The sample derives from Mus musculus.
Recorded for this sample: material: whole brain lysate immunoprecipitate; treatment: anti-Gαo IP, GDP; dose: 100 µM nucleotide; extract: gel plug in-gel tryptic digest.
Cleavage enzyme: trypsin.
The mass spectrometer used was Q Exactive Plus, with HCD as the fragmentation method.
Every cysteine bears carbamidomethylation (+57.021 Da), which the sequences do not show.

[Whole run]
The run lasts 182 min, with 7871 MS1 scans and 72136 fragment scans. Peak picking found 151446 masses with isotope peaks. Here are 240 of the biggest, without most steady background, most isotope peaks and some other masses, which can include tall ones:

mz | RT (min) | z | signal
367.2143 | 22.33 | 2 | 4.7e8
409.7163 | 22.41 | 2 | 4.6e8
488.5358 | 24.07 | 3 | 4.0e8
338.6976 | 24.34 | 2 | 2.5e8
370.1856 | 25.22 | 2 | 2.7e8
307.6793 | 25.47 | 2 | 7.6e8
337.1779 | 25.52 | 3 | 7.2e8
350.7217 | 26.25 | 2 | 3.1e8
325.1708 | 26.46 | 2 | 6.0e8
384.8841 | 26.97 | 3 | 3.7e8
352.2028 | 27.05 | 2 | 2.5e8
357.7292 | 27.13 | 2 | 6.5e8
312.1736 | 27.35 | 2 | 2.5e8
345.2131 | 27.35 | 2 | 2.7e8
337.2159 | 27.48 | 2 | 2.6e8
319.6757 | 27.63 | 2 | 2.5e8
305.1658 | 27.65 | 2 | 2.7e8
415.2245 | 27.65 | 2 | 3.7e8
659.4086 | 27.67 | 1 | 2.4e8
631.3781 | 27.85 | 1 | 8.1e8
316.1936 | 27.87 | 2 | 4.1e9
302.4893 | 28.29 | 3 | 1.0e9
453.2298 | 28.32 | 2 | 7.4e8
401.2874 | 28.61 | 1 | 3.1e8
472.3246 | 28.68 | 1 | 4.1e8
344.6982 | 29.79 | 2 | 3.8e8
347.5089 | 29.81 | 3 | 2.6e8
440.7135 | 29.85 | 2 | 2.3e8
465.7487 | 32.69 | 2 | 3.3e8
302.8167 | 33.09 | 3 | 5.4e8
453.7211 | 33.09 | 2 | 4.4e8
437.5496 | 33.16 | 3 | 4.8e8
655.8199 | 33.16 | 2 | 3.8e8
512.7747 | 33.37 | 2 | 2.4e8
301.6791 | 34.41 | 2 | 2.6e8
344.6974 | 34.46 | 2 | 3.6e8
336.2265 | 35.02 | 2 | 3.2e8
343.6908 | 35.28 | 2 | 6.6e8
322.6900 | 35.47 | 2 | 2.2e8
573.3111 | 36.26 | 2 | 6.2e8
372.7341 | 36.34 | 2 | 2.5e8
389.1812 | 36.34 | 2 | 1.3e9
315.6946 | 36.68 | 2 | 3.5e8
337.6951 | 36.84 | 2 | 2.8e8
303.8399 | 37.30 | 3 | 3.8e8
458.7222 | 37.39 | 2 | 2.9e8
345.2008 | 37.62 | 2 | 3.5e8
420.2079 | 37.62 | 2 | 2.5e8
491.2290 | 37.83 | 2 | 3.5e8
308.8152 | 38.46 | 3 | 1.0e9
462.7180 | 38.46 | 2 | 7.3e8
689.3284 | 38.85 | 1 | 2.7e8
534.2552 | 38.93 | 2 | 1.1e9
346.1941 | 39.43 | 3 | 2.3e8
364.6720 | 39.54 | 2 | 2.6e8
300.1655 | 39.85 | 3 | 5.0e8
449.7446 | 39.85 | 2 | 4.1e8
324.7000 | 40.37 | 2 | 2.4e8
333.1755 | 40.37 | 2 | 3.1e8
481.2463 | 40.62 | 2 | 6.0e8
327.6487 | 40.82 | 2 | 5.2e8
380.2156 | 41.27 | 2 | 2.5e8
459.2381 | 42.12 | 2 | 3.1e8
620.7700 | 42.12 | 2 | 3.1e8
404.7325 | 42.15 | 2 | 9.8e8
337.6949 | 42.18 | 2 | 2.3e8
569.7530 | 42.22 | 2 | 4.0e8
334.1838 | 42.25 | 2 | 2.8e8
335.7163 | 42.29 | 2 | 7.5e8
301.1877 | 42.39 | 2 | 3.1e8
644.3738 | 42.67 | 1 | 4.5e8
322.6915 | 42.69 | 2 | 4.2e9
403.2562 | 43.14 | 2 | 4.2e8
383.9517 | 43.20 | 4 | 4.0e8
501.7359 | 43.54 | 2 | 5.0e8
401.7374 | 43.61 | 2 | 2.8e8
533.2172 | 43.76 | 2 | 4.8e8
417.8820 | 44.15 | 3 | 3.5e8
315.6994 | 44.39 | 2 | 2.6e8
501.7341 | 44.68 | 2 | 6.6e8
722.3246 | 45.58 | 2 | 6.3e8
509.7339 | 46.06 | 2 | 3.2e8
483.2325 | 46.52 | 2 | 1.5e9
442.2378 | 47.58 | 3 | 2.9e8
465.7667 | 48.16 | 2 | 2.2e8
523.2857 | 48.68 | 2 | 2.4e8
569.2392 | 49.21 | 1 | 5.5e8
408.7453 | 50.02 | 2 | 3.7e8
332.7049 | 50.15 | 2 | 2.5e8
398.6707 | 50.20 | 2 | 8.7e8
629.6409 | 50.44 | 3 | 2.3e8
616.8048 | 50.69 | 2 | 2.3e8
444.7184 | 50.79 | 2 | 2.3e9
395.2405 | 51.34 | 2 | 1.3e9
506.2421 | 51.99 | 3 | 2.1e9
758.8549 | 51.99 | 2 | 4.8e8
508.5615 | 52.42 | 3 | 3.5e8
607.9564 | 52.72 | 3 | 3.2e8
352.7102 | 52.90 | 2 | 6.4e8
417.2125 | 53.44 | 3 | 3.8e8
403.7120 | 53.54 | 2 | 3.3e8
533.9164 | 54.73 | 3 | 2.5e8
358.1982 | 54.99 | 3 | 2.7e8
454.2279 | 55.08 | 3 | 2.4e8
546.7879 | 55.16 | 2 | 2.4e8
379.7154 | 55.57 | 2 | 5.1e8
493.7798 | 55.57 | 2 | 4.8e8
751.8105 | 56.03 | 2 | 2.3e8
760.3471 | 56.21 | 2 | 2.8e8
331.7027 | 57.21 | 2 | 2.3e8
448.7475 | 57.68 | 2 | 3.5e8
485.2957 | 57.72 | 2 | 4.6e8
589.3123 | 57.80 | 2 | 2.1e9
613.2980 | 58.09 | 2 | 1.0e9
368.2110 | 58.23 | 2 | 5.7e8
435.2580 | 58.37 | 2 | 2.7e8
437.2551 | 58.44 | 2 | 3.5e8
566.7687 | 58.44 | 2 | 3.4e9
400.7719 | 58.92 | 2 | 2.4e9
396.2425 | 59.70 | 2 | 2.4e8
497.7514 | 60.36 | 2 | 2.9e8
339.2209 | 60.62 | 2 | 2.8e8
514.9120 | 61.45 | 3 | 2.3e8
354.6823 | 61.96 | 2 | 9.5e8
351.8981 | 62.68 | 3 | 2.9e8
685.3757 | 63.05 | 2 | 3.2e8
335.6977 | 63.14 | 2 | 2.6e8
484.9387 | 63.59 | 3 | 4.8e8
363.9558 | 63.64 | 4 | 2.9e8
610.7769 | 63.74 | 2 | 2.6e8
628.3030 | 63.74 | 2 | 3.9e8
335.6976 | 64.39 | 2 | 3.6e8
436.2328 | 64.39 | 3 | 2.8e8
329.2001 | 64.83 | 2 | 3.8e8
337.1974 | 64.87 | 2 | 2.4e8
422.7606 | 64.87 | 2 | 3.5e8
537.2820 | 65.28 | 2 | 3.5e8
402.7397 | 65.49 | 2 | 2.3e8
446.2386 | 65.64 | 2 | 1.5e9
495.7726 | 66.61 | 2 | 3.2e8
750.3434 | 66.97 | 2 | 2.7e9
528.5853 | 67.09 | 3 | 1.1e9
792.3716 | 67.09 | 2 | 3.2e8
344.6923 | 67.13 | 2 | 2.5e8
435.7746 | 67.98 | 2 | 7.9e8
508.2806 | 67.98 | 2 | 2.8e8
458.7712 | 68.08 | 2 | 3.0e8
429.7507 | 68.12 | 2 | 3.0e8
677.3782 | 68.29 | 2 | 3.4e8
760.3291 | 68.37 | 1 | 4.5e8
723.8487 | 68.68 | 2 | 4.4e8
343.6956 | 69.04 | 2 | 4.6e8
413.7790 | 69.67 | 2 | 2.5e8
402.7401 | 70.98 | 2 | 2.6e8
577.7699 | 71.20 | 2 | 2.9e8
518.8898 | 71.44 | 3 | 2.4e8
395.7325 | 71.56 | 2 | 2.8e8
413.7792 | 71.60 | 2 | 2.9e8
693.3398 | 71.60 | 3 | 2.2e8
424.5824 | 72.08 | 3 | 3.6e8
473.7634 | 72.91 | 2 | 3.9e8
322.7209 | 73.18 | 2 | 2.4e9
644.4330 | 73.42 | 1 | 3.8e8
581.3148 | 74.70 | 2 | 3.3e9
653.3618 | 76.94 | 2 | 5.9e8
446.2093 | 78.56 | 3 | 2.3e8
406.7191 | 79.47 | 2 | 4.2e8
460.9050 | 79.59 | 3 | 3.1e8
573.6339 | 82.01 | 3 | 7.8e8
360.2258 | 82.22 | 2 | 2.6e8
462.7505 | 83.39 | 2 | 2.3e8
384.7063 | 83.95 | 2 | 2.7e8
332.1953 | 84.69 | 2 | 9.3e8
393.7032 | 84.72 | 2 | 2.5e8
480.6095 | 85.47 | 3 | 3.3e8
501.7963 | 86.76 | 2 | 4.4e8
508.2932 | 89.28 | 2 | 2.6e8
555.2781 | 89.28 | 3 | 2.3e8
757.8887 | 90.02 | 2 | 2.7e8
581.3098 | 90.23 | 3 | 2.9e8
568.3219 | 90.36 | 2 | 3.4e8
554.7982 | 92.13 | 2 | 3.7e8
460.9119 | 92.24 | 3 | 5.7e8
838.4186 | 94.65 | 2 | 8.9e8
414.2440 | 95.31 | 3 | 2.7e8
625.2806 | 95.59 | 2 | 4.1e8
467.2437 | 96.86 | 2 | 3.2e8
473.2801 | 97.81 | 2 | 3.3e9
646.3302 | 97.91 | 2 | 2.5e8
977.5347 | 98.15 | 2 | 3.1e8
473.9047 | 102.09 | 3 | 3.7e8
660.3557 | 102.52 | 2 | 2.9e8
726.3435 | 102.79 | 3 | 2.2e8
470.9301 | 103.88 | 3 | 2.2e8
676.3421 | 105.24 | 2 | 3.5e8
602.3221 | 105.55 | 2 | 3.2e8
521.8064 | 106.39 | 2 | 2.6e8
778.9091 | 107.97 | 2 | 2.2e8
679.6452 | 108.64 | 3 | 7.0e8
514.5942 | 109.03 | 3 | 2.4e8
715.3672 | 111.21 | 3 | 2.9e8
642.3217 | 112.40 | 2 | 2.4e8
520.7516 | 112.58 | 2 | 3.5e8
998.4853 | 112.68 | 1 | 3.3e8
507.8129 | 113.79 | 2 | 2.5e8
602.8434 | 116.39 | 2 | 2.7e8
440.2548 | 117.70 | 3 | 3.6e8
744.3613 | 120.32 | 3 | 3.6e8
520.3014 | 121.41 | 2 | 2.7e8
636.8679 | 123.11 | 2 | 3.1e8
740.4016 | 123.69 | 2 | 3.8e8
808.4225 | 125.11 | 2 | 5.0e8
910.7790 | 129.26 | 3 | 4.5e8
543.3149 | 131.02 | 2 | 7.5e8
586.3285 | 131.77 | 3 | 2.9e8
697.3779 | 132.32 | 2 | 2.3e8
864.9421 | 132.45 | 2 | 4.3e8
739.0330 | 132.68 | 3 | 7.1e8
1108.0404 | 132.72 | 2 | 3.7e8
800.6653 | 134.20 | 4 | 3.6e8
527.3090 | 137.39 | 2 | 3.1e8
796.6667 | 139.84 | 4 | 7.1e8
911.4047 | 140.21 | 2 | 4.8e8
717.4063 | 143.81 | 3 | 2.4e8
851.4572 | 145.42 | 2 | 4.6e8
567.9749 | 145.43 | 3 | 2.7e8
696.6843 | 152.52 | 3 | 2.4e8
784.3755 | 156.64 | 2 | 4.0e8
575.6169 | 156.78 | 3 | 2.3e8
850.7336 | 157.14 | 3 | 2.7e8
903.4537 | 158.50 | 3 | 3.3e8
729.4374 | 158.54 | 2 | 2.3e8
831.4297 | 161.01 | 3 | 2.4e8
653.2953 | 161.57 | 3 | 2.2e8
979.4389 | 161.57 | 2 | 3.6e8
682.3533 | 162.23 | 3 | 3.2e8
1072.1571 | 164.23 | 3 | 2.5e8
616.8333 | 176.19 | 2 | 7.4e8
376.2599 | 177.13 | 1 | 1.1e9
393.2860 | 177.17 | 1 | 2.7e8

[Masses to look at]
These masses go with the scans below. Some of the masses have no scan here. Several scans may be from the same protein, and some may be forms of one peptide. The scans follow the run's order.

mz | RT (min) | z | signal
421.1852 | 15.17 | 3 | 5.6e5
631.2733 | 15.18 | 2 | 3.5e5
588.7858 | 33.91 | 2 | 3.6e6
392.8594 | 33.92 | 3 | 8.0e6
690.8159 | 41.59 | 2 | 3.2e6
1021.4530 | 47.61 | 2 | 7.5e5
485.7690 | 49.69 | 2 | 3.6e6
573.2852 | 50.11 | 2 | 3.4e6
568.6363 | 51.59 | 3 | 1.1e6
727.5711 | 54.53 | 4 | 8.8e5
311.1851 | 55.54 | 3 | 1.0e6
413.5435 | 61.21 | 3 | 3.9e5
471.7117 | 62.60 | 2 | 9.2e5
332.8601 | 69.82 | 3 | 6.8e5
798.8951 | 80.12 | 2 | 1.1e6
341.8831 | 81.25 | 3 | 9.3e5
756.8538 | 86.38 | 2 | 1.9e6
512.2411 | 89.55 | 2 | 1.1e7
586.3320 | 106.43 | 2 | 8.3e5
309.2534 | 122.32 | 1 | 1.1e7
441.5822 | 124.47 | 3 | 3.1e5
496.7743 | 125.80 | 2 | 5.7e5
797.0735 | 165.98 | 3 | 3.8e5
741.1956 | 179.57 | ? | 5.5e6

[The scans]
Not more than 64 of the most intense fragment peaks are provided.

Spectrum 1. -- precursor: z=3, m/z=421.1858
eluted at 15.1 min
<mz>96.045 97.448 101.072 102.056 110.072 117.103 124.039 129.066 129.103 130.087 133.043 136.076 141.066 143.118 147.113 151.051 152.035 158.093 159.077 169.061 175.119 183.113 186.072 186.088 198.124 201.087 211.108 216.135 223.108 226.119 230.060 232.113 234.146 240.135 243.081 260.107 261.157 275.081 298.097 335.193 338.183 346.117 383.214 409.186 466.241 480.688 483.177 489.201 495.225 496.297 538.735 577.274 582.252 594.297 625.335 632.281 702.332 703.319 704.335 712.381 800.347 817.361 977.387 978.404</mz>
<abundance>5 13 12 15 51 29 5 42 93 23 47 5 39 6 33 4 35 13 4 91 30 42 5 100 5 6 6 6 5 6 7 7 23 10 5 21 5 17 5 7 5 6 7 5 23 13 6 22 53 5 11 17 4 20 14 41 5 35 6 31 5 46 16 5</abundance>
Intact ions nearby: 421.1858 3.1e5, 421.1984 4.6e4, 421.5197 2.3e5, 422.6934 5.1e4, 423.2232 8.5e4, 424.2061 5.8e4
Shortlist:
#1 GQVCNAHCTSK - 99%
Assigned peaks:
147.11 y1
234.15 y2
335.19 y3
495.23 y4
632.28 y5
703.32 y6
817.36 y7
409.19 y7 2+
977.39 y8
489.20 y8 2+
538.74 y9 2+
186.09 b2
129.10 y1-H2O
130.09 y1-NH3
216.14 y2-H2O
800.35 y7-NH3
480.69 y8-NH3 2+
169.06 b2-NH3
158.09 a2
232.11 int. VC-CO
260.11 int. VC
275.08 int. CN
298.10 int. HC
346.12 int. CNA
483.18 int. CNAH
101.07 immonium Q
110.07 immonium H
133.04 immonium C(cam)

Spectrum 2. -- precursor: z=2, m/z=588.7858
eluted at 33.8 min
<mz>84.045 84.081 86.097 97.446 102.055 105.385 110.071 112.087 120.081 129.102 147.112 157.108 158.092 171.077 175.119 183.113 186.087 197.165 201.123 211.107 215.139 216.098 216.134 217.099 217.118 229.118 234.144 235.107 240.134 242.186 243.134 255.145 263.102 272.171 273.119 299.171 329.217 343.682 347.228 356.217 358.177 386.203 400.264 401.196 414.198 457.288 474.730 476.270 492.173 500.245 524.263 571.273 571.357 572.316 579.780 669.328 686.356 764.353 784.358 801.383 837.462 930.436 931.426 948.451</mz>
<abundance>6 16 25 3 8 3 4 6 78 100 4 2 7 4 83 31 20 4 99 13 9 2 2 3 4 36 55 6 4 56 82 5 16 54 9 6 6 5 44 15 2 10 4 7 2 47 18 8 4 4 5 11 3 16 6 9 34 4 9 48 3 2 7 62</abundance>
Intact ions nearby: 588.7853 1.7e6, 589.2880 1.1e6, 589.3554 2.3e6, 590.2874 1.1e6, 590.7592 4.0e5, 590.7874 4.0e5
Shortlist:
#1 EVFDNDGKPR - 99%
Assigned peaks:
175.12 y1
272.17 y2
400.26 y3
457.29 y4
572.32 y5
686.36 y6
343.68 y6 2+
801.38 y7
401.20 y7 2+
948.45 y8
474.73 y8 2+
524.26 y9 2+
229.12 b2
157.11 y1-H2O
158.09 y1-NH3
255.15 y2-NH3
669.33 y6-NH3
784.36 y7-NH3
930.44 y8-H2O
931.43 y8-NH3
211.11 b2-H2O
358.18 b3-H2O
102.06 a1
201.12 a2
579.78 prec-H2O 2+
235.11 int. FD-CO
263.10 int. FD
492.17 int. FDND
84.05 immonium E-H2O
84.08 immonium K-NH3
112.09 immonium R-NH3
120.08 immonium F

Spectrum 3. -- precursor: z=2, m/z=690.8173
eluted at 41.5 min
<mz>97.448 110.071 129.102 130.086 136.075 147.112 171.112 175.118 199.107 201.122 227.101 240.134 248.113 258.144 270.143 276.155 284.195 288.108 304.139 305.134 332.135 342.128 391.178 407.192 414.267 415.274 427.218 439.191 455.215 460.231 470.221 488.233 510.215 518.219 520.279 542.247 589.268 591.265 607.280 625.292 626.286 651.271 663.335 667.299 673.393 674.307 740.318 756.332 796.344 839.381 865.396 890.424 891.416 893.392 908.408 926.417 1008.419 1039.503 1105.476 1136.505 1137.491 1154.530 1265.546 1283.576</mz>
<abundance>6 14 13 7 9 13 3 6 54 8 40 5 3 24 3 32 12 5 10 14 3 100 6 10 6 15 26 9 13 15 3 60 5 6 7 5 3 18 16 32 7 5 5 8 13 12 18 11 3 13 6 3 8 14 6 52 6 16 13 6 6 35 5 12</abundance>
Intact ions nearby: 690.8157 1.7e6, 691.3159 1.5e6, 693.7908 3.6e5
Shortlist:
#1 TSVDGFQGESPEK - 45%
#2 GPKGDSGDYGATQK - 5%
Assigned peaks for the first candidate:
147.11 y1
276.16 y2
460.23 y4
607.28 b6
1008.42 b10
1105.48 b11
129.10 y1-H2O
130.09 y1-NH3
258.14 y2-H2O
270.14 b3-H2O
589.27 b6-H2O

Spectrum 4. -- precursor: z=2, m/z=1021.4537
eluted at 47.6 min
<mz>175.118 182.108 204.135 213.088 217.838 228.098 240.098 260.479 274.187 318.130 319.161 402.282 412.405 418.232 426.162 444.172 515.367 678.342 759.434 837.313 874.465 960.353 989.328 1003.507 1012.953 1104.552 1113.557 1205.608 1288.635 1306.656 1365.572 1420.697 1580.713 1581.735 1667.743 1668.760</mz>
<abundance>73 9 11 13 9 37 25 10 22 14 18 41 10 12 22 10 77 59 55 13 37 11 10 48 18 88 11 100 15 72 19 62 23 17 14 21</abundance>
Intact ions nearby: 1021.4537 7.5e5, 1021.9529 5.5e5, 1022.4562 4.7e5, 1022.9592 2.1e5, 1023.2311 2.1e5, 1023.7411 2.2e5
Shortlist:
#1 GSTESCNTTTEDEDLKVR - 99%
Assigned peaks:
175.12 y1
274.19 y2
402.28 y3
515.37 y4
759.43 y6
874.47 y7
1003.51 y8
1104.55 y9
1205.61 y10
1306.66 y11
1420.70 y12
1580.71 y13
1667.74 y14
837.31 b8
1288.64 y11-H2O
228.10 b3-H2O
444.17 b5-H2O
1012.95 prec-NH3 2+
318.13 int. STE
1668.76 y14 13C

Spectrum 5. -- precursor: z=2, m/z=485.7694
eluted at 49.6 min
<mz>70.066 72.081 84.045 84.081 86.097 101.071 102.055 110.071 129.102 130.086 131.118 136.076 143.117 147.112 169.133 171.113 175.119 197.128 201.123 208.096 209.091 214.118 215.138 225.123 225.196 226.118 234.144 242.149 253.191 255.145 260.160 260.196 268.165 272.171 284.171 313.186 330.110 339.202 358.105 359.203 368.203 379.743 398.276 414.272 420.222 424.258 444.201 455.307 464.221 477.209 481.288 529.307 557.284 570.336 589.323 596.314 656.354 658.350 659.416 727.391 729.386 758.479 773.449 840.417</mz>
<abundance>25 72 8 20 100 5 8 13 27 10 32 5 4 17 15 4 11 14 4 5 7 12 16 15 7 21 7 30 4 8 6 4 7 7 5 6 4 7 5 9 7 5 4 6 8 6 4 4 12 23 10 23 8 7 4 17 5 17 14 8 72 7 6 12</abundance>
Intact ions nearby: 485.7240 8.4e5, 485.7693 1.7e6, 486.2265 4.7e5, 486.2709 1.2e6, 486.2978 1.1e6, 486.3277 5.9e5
Shortlist:
#1 LQAEGLSPR - 99%
Assigned peaks:
175.12 y1
272.17 y2
359.20 y3
529.31 y5
658.35 y6
729.39 y7
242.15 b2
313.19 b3
255.15 y2-NH3
840.42 y8-NH3
420.22 y8-H2O 2+
225.12 b2-NH3
70.07 immonium P
84.05 immonium E-H2O
86.10 immonium L/I
101.07 immonium Q
102.06 immonium E

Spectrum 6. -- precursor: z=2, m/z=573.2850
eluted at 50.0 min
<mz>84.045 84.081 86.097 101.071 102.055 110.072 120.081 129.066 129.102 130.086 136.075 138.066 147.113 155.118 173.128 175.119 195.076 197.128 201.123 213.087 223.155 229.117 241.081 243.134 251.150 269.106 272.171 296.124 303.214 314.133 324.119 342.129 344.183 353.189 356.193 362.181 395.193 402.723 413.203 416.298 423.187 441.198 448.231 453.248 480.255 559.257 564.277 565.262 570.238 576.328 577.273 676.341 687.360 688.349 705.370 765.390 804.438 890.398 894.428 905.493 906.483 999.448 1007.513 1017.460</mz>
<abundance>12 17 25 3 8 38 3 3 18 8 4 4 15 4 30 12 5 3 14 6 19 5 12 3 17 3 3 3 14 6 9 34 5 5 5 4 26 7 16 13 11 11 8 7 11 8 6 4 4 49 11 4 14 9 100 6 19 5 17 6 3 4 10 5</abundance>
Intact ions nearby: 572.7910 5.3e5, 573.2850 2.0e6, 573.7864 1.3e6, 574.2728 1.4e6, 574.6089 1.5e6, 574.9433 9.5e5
Shortlist:
#1 [-17.0265]-QETVECLRK - 99%
Assigned peaks:
147.11 y1
303.21 y2
416.30 y3
576.33 y4
705.37 y5
353.19 y5 2+
804.44 y6
402.72 y6 2+
905.49 y7
453.25 y7 2+
241.08 b2
342.13 b3
441.20 b4
570.24 b5
999.45 b8
129.10 y1-H2O
130.09 y1-NH3
687.36 y5-H2O
688.35 y5-NH3
344.18 y5-H2O 2+
324.12 b3-H2O
423.19 b4-H2O
84.05 a1
213.09 a2
314.13 a3
413.20 a4
564.28 prec-H2O 2+
173.13 int. TV-CO
201.12 int. TV
229.12 int. VE
84.08 immonium K-NH3
86.10 immonium L/I
101.07 immonium Q
102.06 immonium E

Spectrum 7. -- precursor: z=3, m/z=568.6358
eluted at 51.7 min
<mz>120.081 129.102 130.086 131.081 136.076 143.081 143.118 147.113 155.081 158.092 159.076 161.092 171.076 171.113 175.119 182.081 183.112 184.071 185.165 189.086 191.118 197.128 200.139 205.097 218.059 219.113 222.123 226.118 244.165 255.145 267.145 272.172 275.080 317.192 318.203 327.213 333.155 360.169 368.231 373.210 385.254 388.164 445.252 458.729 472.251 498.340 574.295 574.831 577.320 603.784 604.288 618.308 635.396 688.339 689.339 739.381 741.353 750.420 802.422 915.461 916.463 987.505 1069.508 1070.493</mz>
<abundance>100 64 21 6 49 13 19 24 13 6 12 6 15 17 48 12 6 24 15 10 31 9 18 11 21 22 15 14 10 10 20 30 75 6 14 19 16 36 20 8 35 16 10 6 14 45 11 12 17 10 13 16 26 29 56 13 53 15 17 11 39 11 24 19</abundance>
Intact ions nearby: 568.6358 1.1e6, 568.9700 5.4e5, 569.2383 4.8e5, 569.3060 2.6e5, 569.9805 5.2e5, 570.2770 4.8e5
Shortlist:
#1 GIRPGNSGSQDHILPR - 99%
Assigned peaks:
175.12 y1
272.17 y2
385.25 y3
498.34 y4
635.40 y5
318.20 y5 2+
750.42 y6
689.34 y13 2+
171.11 b2
327.21 b3
739.38 b8
1069.51 b11
603.78 b12 2+
158.09 y1-NH3
255.15 y2-NH3
368.23 y3-NH3
577.32 b6-H2O
143.12 a2
604.29 b12 2+ 13C
Likely interfering peptide: FANLNEQAAR, charge 2, m/z 567.29; its peaks: b2 219.11, y3 317.19, b3 333.16, y4 445.25, y5 574.30, y6 688.34, y8 915.46

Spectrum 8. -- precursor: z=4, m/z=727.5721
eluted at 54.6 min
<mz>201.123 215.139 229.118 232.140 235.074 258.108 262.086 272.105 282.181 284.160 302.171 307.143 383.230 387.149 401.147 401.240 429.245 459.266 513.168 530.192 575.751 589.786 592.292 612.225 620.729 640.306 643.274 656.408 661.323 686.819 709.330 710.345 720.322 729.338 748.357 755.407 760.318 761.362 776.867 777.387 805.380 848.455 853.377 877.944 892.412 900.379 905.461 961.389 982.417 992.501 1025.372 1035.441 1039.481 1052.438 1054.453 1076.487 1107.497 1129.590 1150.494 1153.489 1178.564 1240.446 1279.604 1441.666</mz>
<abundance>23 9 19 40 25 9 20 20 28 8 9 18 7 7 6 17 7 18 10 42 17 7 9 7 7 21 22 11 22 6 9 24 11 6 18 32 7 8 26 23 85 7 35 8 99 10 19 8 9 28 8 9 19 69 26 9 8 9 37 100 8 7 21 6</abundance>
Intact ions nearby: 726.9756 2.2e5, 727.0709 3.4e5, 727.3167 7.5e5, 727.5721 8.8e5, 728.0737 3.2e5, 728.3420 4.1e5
Shortlist: no confident match

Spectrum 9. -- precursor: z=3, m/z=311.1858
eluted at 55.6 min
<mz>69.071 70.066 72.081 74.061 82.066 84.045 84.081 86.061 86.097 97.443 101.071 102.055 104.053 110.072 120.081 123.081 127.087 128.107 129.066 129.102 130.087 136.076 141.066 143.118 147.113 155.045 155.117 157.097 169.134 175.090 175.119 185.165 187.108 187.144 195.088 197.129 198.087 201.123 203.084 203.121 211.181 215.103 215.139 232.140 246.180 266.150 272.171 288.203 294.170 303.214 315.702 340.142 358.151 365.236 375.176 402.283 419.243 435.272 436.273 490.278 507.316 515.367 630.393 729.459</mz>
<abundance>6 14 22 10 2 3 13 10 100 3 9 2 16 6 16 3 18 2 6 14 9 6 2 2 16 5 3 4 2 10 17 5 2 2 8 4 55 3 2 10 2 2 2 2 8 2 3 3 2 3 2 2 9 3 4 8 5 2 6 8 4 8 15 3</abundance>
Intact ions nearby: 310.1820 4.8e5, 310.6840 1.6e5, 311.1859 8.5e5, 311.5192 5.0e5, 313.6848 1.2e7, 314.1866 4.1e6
Shortlist:
#1 AMVDIVKR - 99%
Assigned peaks:
175.12 y1
303.21 y2
402.28 y3
515.37 y4
630.39 y5
315.70 y5 2+
729.46 y6
365.24 y6 2+
203.08 b2
175.09 a2
72.08 immonium V
84.08 immonium K-NH3
86.10 immonium L/I
104.05 immonium M

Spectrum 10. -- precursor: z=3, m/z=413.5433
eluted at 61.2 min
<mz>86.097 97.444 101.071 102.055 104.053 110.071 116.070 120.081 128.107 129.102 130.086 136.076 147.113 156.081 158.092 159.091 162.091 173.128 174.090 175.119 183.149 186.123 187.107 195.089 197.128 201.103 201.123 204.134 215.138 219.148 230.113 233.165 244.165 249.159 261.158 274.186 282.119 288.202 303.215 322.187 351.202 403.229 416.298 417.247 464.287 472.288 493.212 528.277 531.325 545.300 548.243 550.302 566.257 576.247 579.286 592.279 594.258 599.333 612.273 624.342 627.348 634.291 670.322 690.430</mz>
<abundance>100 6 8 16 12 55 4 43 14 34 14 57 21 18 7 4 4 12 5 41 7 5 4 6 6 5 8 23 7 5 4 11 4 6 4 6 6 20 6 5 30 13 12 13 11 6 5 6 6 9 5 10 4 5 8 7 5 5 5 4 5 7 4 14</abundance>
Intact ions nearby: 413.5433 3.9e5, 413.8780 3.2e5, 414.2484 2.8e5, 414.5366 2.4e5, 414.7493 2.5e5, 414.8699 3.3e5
Shortlist:
#1 SGHAGTTYIFGK - 99%
Assigned peaks:
147.11 y1
204.13 y2
351.20 y3
464.29 y4
627.35 y5
282.12 b3
612.27 b7
129.10 y1-H2O
130.09 y1-NH3
186.12 y2-H2O
187.11 y2-NH3
493.21 b6-H2O
594.26 b7-H2O
195.09 int. GH
230.11 int. AGT
233.17 int. IF-CO
261.16 int. IF
86.10 immonium L/I
110.07 immonium H
120.08 immonium F
136.08 immonium Y

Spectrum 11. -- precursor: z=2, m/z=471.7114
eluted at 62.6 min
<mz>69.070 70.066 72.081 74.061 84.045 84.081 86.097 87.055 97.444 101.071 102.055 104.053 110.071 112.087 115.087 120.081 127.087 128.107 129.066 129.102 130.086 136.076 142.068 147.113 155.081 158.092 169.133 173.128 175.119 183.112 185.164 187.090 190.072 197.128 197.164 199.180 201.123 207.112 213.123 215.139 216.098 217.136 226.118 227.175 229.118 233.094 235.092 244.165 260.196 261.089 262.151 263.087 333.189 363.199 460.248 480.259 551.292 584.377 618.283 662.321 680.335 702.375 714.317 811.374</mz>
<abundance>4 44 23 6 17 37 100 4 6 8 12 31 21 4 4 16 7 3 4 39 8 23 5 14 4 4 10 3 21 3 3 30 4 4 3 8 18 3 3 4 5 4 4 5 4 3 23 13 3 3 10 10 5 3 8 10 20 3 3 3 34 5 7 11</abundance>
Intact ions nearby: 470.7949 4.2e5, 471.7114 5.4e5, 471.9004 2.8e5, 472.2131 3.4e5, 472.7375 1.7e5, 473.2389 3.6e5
Shortlist:
#1 MMEAFASR - 99%
Assigned peaks:
175.12 y1
262.15 y2
333.19 y3
480.26 y4
551.29 y5
680.34 y6
811.37 y7
263.09 b2
158.09 y1-NH3
662.32 y6-H2O
235.09 a2
84.05 immonium E-H2O
102.06 immonium E
104.05 immonium M
112.09 immonium R-NH3
120.08 immonium F

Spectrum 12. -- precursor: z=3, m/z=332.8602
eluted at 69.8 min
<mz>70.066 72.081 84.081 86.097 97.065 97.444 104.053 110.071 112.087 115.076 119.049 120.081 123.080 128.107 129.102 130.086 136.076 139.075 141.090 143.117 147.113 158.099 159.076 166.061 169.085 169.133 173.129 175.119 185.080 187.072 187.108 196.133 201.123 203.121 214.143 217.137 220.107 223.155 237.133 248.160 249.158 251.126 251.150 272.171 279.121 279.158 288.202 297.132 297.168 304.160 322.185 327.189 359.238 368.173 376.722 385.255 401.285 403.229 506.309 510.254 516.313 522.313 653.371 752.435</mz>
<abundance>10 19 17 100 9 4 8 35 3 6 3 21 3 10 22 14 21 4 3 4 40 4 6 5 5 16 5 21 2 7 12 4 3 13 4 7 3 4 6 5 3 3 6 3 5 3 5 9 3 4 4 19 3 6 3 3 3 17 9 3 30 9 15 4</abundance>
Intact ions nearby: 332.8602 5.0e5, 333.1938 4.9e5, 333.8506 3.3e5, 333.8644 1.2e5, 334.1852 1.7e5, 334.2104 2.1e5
Shortlist:
#1 LMVHLVER - 99%
Assigned peaks:
175.12 y1
304.16 y2
403.23 y3
516.31 y4
653.37 y5
327.19 y5 2+
752.44 y6
376.72 y6 2+
217.14 a2
223.16 int. HL-CO
237.13 int. VH
251.15 int. HL
368.17 int. MVH
72.08 immonium V
86.10 immonium L/I
104.05 immonium M
110.07 immonium H
112.09 immonium R-NH3

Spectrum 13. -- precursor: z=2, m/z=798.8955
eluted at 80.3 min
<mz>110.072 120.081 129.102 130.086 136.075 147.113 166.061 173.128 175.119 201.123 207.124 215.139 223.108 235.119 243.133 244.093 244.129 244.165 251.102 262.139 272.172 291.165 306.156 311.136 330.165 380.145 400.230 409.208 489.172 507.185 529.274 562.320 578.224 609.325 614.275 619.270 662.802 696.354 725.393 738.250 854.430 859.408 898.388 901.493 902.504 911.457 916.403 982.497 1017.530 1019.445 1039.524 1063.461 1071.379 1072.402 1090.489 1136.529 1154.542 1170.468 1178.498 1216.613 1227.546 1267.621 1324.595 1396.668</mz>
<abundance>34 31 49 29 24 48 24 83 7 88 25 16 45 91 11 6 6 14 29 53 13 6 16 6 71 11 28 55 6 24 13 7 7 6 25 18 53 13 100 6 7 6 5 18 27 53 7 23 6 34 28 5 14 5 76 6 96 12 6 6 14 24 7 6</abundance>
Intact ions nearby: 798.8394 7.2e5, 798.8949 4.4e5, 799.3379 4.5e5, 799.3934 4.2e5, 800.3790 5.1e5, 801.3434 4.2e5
Shortlist:
#1 SLELN[+0.9840]GAGEPVEGAPR - 99%
Assigned peaks:
175.12 y1
272.17 y2
400.23 y4
529.27 y5
725.39 y7
854.43 y8
911.46 y9
982.50 y10
1039.52 y11
1154.54 y12
1267.62 y13
1396.67 y14
201.12 b2
330.17 b3
1136.53 y12-H2O
173.13 a2
244.09 int. N[+0.9840]GA

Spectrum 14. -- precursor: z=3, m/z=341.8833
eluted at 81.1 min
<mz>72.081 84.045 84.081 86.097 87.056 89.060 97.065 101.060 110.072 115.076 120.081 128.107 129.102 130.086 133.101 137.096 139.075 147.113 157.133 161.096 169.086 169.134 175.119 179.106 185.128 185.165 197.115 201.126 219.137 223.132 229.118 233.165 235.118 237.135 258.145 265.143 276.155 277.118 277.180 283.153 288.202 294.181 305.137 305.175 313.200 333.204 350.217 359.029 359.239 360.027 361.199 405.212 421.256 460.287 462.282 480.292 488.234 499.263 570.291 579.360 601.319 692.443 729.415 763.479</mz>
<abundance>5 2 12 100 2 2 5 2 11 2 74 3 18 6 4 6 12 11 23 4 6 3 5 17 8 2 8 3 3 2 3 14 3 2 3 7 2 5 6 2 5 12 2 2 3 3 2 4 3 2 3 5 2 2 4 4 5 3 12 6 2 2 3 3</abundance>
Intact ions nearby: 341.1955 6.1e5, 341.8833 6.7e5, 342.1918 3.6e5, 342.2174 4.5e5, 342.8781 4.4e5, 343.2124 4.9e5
Shortlist:
#1 FLAIVHPVK - 99%
Assigned peaks:
147.11 y1
480.29 y4
579.36 y5
692.44 y6
763.48 y7
129.10 y1-H2O
130.09 y1-NH3
462.28 y4-H2O
233.17 a2
157.13 int. LA-CO
185.13 int. LA
235.12 int. HP
237.14 int. VH
350.22 int. IVH
421.26 int. AIVH
72.08 immonium V
84.08 immonium K-NH3
86.10 immonium L/I
110.07 immonium H
120.08 immonium F

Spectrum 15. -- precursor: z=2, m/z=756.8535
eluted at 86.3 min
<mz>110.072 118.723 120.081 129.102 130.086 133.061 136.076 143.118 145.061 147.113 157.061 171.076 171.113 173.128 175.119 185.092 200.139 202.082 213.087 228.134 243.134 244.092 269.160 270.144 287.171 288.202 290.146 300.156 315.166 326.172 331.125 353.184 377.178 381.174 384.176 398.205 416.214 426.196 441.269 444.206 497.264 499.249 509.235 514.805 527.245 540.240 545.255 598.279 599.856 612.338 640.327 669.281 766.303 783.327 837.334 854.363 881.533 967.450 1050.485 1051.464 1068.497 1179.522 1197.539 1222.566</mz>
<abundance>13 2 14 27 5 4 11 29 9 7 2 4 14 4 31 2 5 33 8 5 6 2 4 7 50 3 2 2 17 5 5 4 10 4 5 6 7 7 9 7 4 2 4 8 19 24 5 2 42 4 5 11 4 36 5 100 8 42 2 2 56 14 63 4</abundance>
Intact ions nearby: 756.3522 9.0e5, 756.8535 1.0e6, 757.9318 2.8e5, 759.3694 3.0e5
Shortlist: none found

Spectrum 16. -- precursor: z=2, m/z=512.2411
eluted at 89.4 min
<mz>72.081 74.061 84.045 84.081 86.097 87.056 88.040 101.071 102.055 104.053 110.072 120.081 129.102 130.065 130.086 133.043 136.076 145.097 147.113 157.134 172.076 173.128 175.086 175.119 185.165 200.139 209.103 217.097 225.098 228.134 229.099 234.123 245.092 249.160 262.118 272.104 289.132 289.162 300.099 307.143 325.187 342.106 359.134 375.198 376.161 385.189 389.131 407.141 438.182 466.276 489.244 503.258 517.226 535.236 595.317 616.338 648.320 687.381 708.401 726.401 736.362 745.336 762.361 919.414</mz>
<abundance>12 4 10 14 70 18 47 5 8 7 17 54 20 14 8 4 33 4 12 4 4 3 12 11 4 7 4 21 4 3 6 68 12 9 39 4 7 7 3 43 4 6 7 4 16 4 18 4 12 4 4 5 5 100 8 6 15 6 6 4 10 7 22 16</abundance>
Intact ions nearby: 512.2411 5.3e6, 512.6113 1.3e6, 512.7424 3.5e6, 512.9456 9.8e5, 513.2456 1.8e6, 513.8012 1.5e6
Shortlist:
#1 NFNLPMCK - 99%
Assigned peaks:
147.11 y1
307.14 y2
438.18 y3
535.24 y4
648.32 y5
762.36 y6
262.12 b2
376.16 b3
489.24 b4
129.10 y1-H2O
130.09 y1-NH3
289.13 y2-H2O
517.23 y4-H2O
745.34 y6-NH3
245.09 b2-NH3
359.13 b3-NH3
87.06 a1
234.12 a2
200.14 int. NL-CO
228.13 int. NL
229.10 int. PM
325.19 int. NLP
389.13 int. PMC
84.08 immonium K-NH3
86.10 immonium L/I
104.05 immonium M
120.08 immonium F
133.04 immonium C(cam)

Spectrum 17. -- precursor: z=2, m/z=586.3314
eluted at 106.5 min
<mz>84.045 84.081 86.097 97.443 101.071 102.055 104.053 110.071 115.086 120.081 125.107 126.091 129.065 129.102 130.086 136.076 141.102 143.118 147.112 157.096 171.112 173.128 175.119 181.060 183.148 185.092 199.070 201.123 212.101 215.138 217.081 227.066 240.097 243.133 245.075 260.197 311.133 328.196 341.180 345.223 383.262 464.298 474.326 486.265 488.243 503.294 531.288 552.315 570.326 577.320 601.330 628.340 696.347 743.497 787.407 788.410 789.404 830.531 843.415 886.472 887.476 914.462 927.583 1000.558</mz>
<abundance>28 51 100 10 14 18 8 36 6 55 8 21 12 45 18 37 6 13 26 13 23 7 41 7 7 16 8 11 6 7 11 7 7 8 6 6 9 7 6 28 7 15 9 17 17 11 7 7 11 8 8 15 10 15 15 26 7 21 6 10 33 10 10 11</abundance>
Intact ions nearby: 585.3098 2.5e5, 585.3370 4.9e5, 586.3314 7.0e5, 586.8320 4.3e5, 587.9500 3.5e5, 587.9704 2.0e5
Shortlist:
#1 EDPSGVILTLK - 99%
Assigned peaks:
147.11 y1
260.20 y2
474.33 y4
743.50 y7
830.53 y8
927.58 y9
464.30 y9 2+
245.08 b2
129.10 y1-H2O
130.09 y1-NH3
227.07 b2-H2O
102.06 a1
217.08 a2
577.32 prec-H2O 2+
341.18 int. PSGV
383.26 int. GVIL
84.05 immonium E-H2O
84.08 immonium K-NH3
86.10 immonium L/I

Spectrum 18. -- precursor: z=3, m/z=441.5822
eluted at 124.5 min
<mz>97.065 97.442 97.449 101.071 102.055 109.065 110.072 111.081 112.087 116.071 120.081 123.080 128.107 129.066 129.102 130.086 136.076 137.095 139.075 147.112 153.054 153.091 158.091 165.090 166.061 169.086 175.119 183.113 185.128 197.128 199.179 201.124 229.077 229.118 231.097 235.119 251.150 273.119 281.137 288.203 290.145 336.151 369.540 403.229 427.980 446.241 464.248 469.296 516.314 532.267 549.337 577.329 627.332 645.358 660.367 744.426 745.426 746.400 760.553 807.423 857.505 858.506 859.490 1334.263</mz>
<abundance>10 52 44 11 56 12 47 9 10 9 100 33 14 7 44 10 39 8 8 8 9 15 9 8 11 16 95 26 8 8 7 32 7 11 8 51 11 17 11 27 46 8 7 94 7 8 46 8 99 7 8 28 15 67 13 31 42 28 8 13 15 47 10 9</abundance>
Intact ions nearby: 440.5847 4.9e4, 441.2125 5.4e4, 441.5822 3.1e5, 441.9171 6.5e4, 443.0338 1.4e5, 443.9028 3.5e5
Shortlist:
#1 KTSFLTELIDR - 99%
Assigned peaks:
175.12 y1
290.15 y2
403.23 y3
516.31 y4
645.36 y5
746.40 y6
859.49 y7
464.25 b4
577.33 b5
807.42 b7
158.09 y1-NH3
273.12 y2-NH3
446.24 b4-H2O
660.37 b6-H2O
549.34 a5
201.12 int. ID-CO
229.12 int. ID
231.10 int. TE
102.06 immonium E
112.09 immonium R-NH3
120.08 immonium F

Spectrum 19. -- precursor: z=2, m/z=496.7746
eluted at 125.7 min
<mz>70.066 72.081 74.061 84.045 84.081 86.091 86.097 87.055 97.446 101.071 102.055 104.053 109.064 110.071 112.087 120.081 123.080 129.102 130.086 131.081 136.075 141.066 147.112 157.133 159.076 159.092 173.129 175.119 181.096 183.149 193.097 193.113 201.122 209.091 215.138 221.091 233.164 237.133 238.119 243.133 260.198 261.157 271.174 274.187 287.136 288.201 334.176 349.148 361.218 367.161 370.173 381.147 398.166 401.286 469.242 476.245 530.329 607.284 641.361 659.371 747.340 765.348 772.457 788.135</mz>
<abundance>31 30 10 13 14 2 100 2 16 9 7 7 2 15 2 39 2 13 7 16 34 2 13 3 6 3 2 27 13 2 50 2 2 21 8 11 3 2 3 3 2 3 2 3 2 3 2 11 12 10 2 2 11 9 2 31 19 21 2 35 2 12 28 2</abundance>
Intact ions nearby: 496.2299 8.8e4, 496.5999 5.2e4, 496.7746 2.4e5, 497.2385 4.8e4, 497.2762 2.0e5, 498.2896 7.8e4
Shortlist:
#1 GYLEELLR - 99%
Assigned peaks:
175.12 y1
288.20 y2
401.29 y3
530.33 y4
659.37 y5
772.46 y6
221.09 b2
334.18 b3
271.17 y2-NH3
641.36 y5-H2O
193.10 a2
215.14 int. LE-CO
243.13 int. LE
84.05 immonium E-H2O
86.10 immonium L/I
102.06 immonium E
112.09 immonium R-NH3
136.08 immonium Y

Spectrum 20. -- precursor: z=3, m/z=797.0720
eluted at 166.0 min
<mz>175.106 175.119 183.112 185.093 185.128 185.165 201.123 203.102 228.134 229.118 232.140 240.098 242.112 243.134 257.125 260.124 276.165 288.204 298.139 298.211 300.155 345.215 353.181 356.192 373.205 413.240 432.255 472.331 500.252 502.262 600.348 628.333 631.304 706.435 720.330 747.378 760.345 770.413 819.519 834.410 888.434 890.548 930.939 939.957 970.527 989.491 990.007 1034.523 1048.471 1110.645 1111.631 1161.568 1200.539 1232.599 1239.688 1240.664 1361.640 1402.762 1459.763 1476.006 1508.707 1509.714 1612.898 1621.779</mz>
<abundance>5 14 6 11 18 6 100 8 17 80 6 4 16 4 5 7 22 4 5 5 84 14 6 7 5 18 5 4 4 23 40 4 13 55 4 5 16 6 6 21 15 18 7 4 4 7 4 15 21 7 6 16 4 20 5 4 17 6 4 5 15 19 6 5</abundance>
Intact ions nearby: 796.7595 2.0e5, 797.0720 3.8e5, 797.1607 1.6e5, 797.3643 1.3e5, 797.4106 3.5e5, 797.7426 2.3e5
Shortlist:
#1 DIALVQQLFEALCKEEPETR - 99%
Assigned peaks:
175.12 y1
276.17 y2
502.26 y4
631.30 y5
760.35 y6
888.43 y7
1048.47 y8
1161.57 y9
1232.60 y10
1361.64 y11
1508.71 y12
1621.78 y13
229.12 b2
300.16 b3
413.24 b4
930.94 y15-NH3 2+
201.12 a2
185.13 int. IA
228.13 int. VQ
257.13 int. QQ
298.21 int. IAL
356.19 int. VQQ
1509.71 y12 13C

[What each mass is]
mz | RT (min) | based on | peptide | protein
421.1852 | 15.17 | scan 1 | GQVCNAHCTSK | Opa3
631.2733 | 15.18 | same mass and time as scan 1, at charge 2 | GQVCNAHCTSK | Opa3
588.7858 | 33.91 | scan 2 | EVFDNDGKPR | Ppp3ca
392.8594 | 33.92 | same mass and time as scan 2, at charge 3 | EVFDNDGKPR | Ppp3ca
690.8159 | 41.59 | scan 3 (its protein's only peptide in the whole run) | TSVDGFQGESPEK (only a guess) | Cdyl, if the peptide is right (rests on one peptide)
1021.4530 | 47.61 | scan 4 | GSTESCNTTTEDEDLKVR | Camk2g
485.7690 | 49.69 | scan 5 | LQAEGLSPR | Cbr1 (or a close relative)
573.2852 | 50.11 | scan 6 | [-17.0265]-QETVECLRK | Camk2g
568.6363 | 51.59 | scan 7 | GIRPGNSGSQDHILPR | Ddhd1
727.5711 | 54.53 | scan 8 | unlabelled | -
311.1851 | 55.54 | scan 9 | AMVDIVKR | Grm5
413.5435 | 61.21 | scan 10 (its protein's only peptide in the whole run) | SGHAGTTYIFGK | Nrxn2 (rests on one peptide)
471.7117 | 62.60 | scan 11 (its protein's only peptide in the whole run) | MMEAFASR | Cyth3 (rests on one peptide)
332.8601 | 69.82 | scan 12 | LMVHLVER | Stk25
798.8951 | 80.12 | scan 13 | SLELN[+0.9840]GAGEPVEGAPR | Strn4
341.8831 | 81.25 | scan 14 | FLAIVHPVK | Gpr17
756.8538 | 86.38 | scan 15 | unlabelled | -
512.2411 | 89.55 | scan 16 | NFNLPMCK | Oxct1
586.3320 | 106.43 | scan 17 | EDPSGVILTLK | Cnksr2
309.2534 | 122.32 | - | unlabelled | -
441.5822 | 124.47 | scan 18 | KTSFLTELIDR | Stk25
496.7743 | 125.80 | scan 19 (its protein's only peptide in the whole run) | GYLEELLR | Rundc3b (or a close relative) (rests on one peptide)
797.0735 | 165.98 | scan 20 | DIALVQQLFEALCKEEPETR | Ecpas
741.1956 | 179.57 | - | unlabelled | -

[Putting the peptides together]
- Scans 4 and 6: 2 peptides of Calcium/calmodulin-dependent protein kinase type II subunit gamma (Camk2g, Q923T9). These scans cover residues 285-293 and 380-397 of its 529 residues.
- Scans 12 and 18: 2 peptides of Serine/threonine-protein kinase 25 (Stk25, Q9Z2W1). These scans cover residues 276-286 and 404-411 of its 426 residues.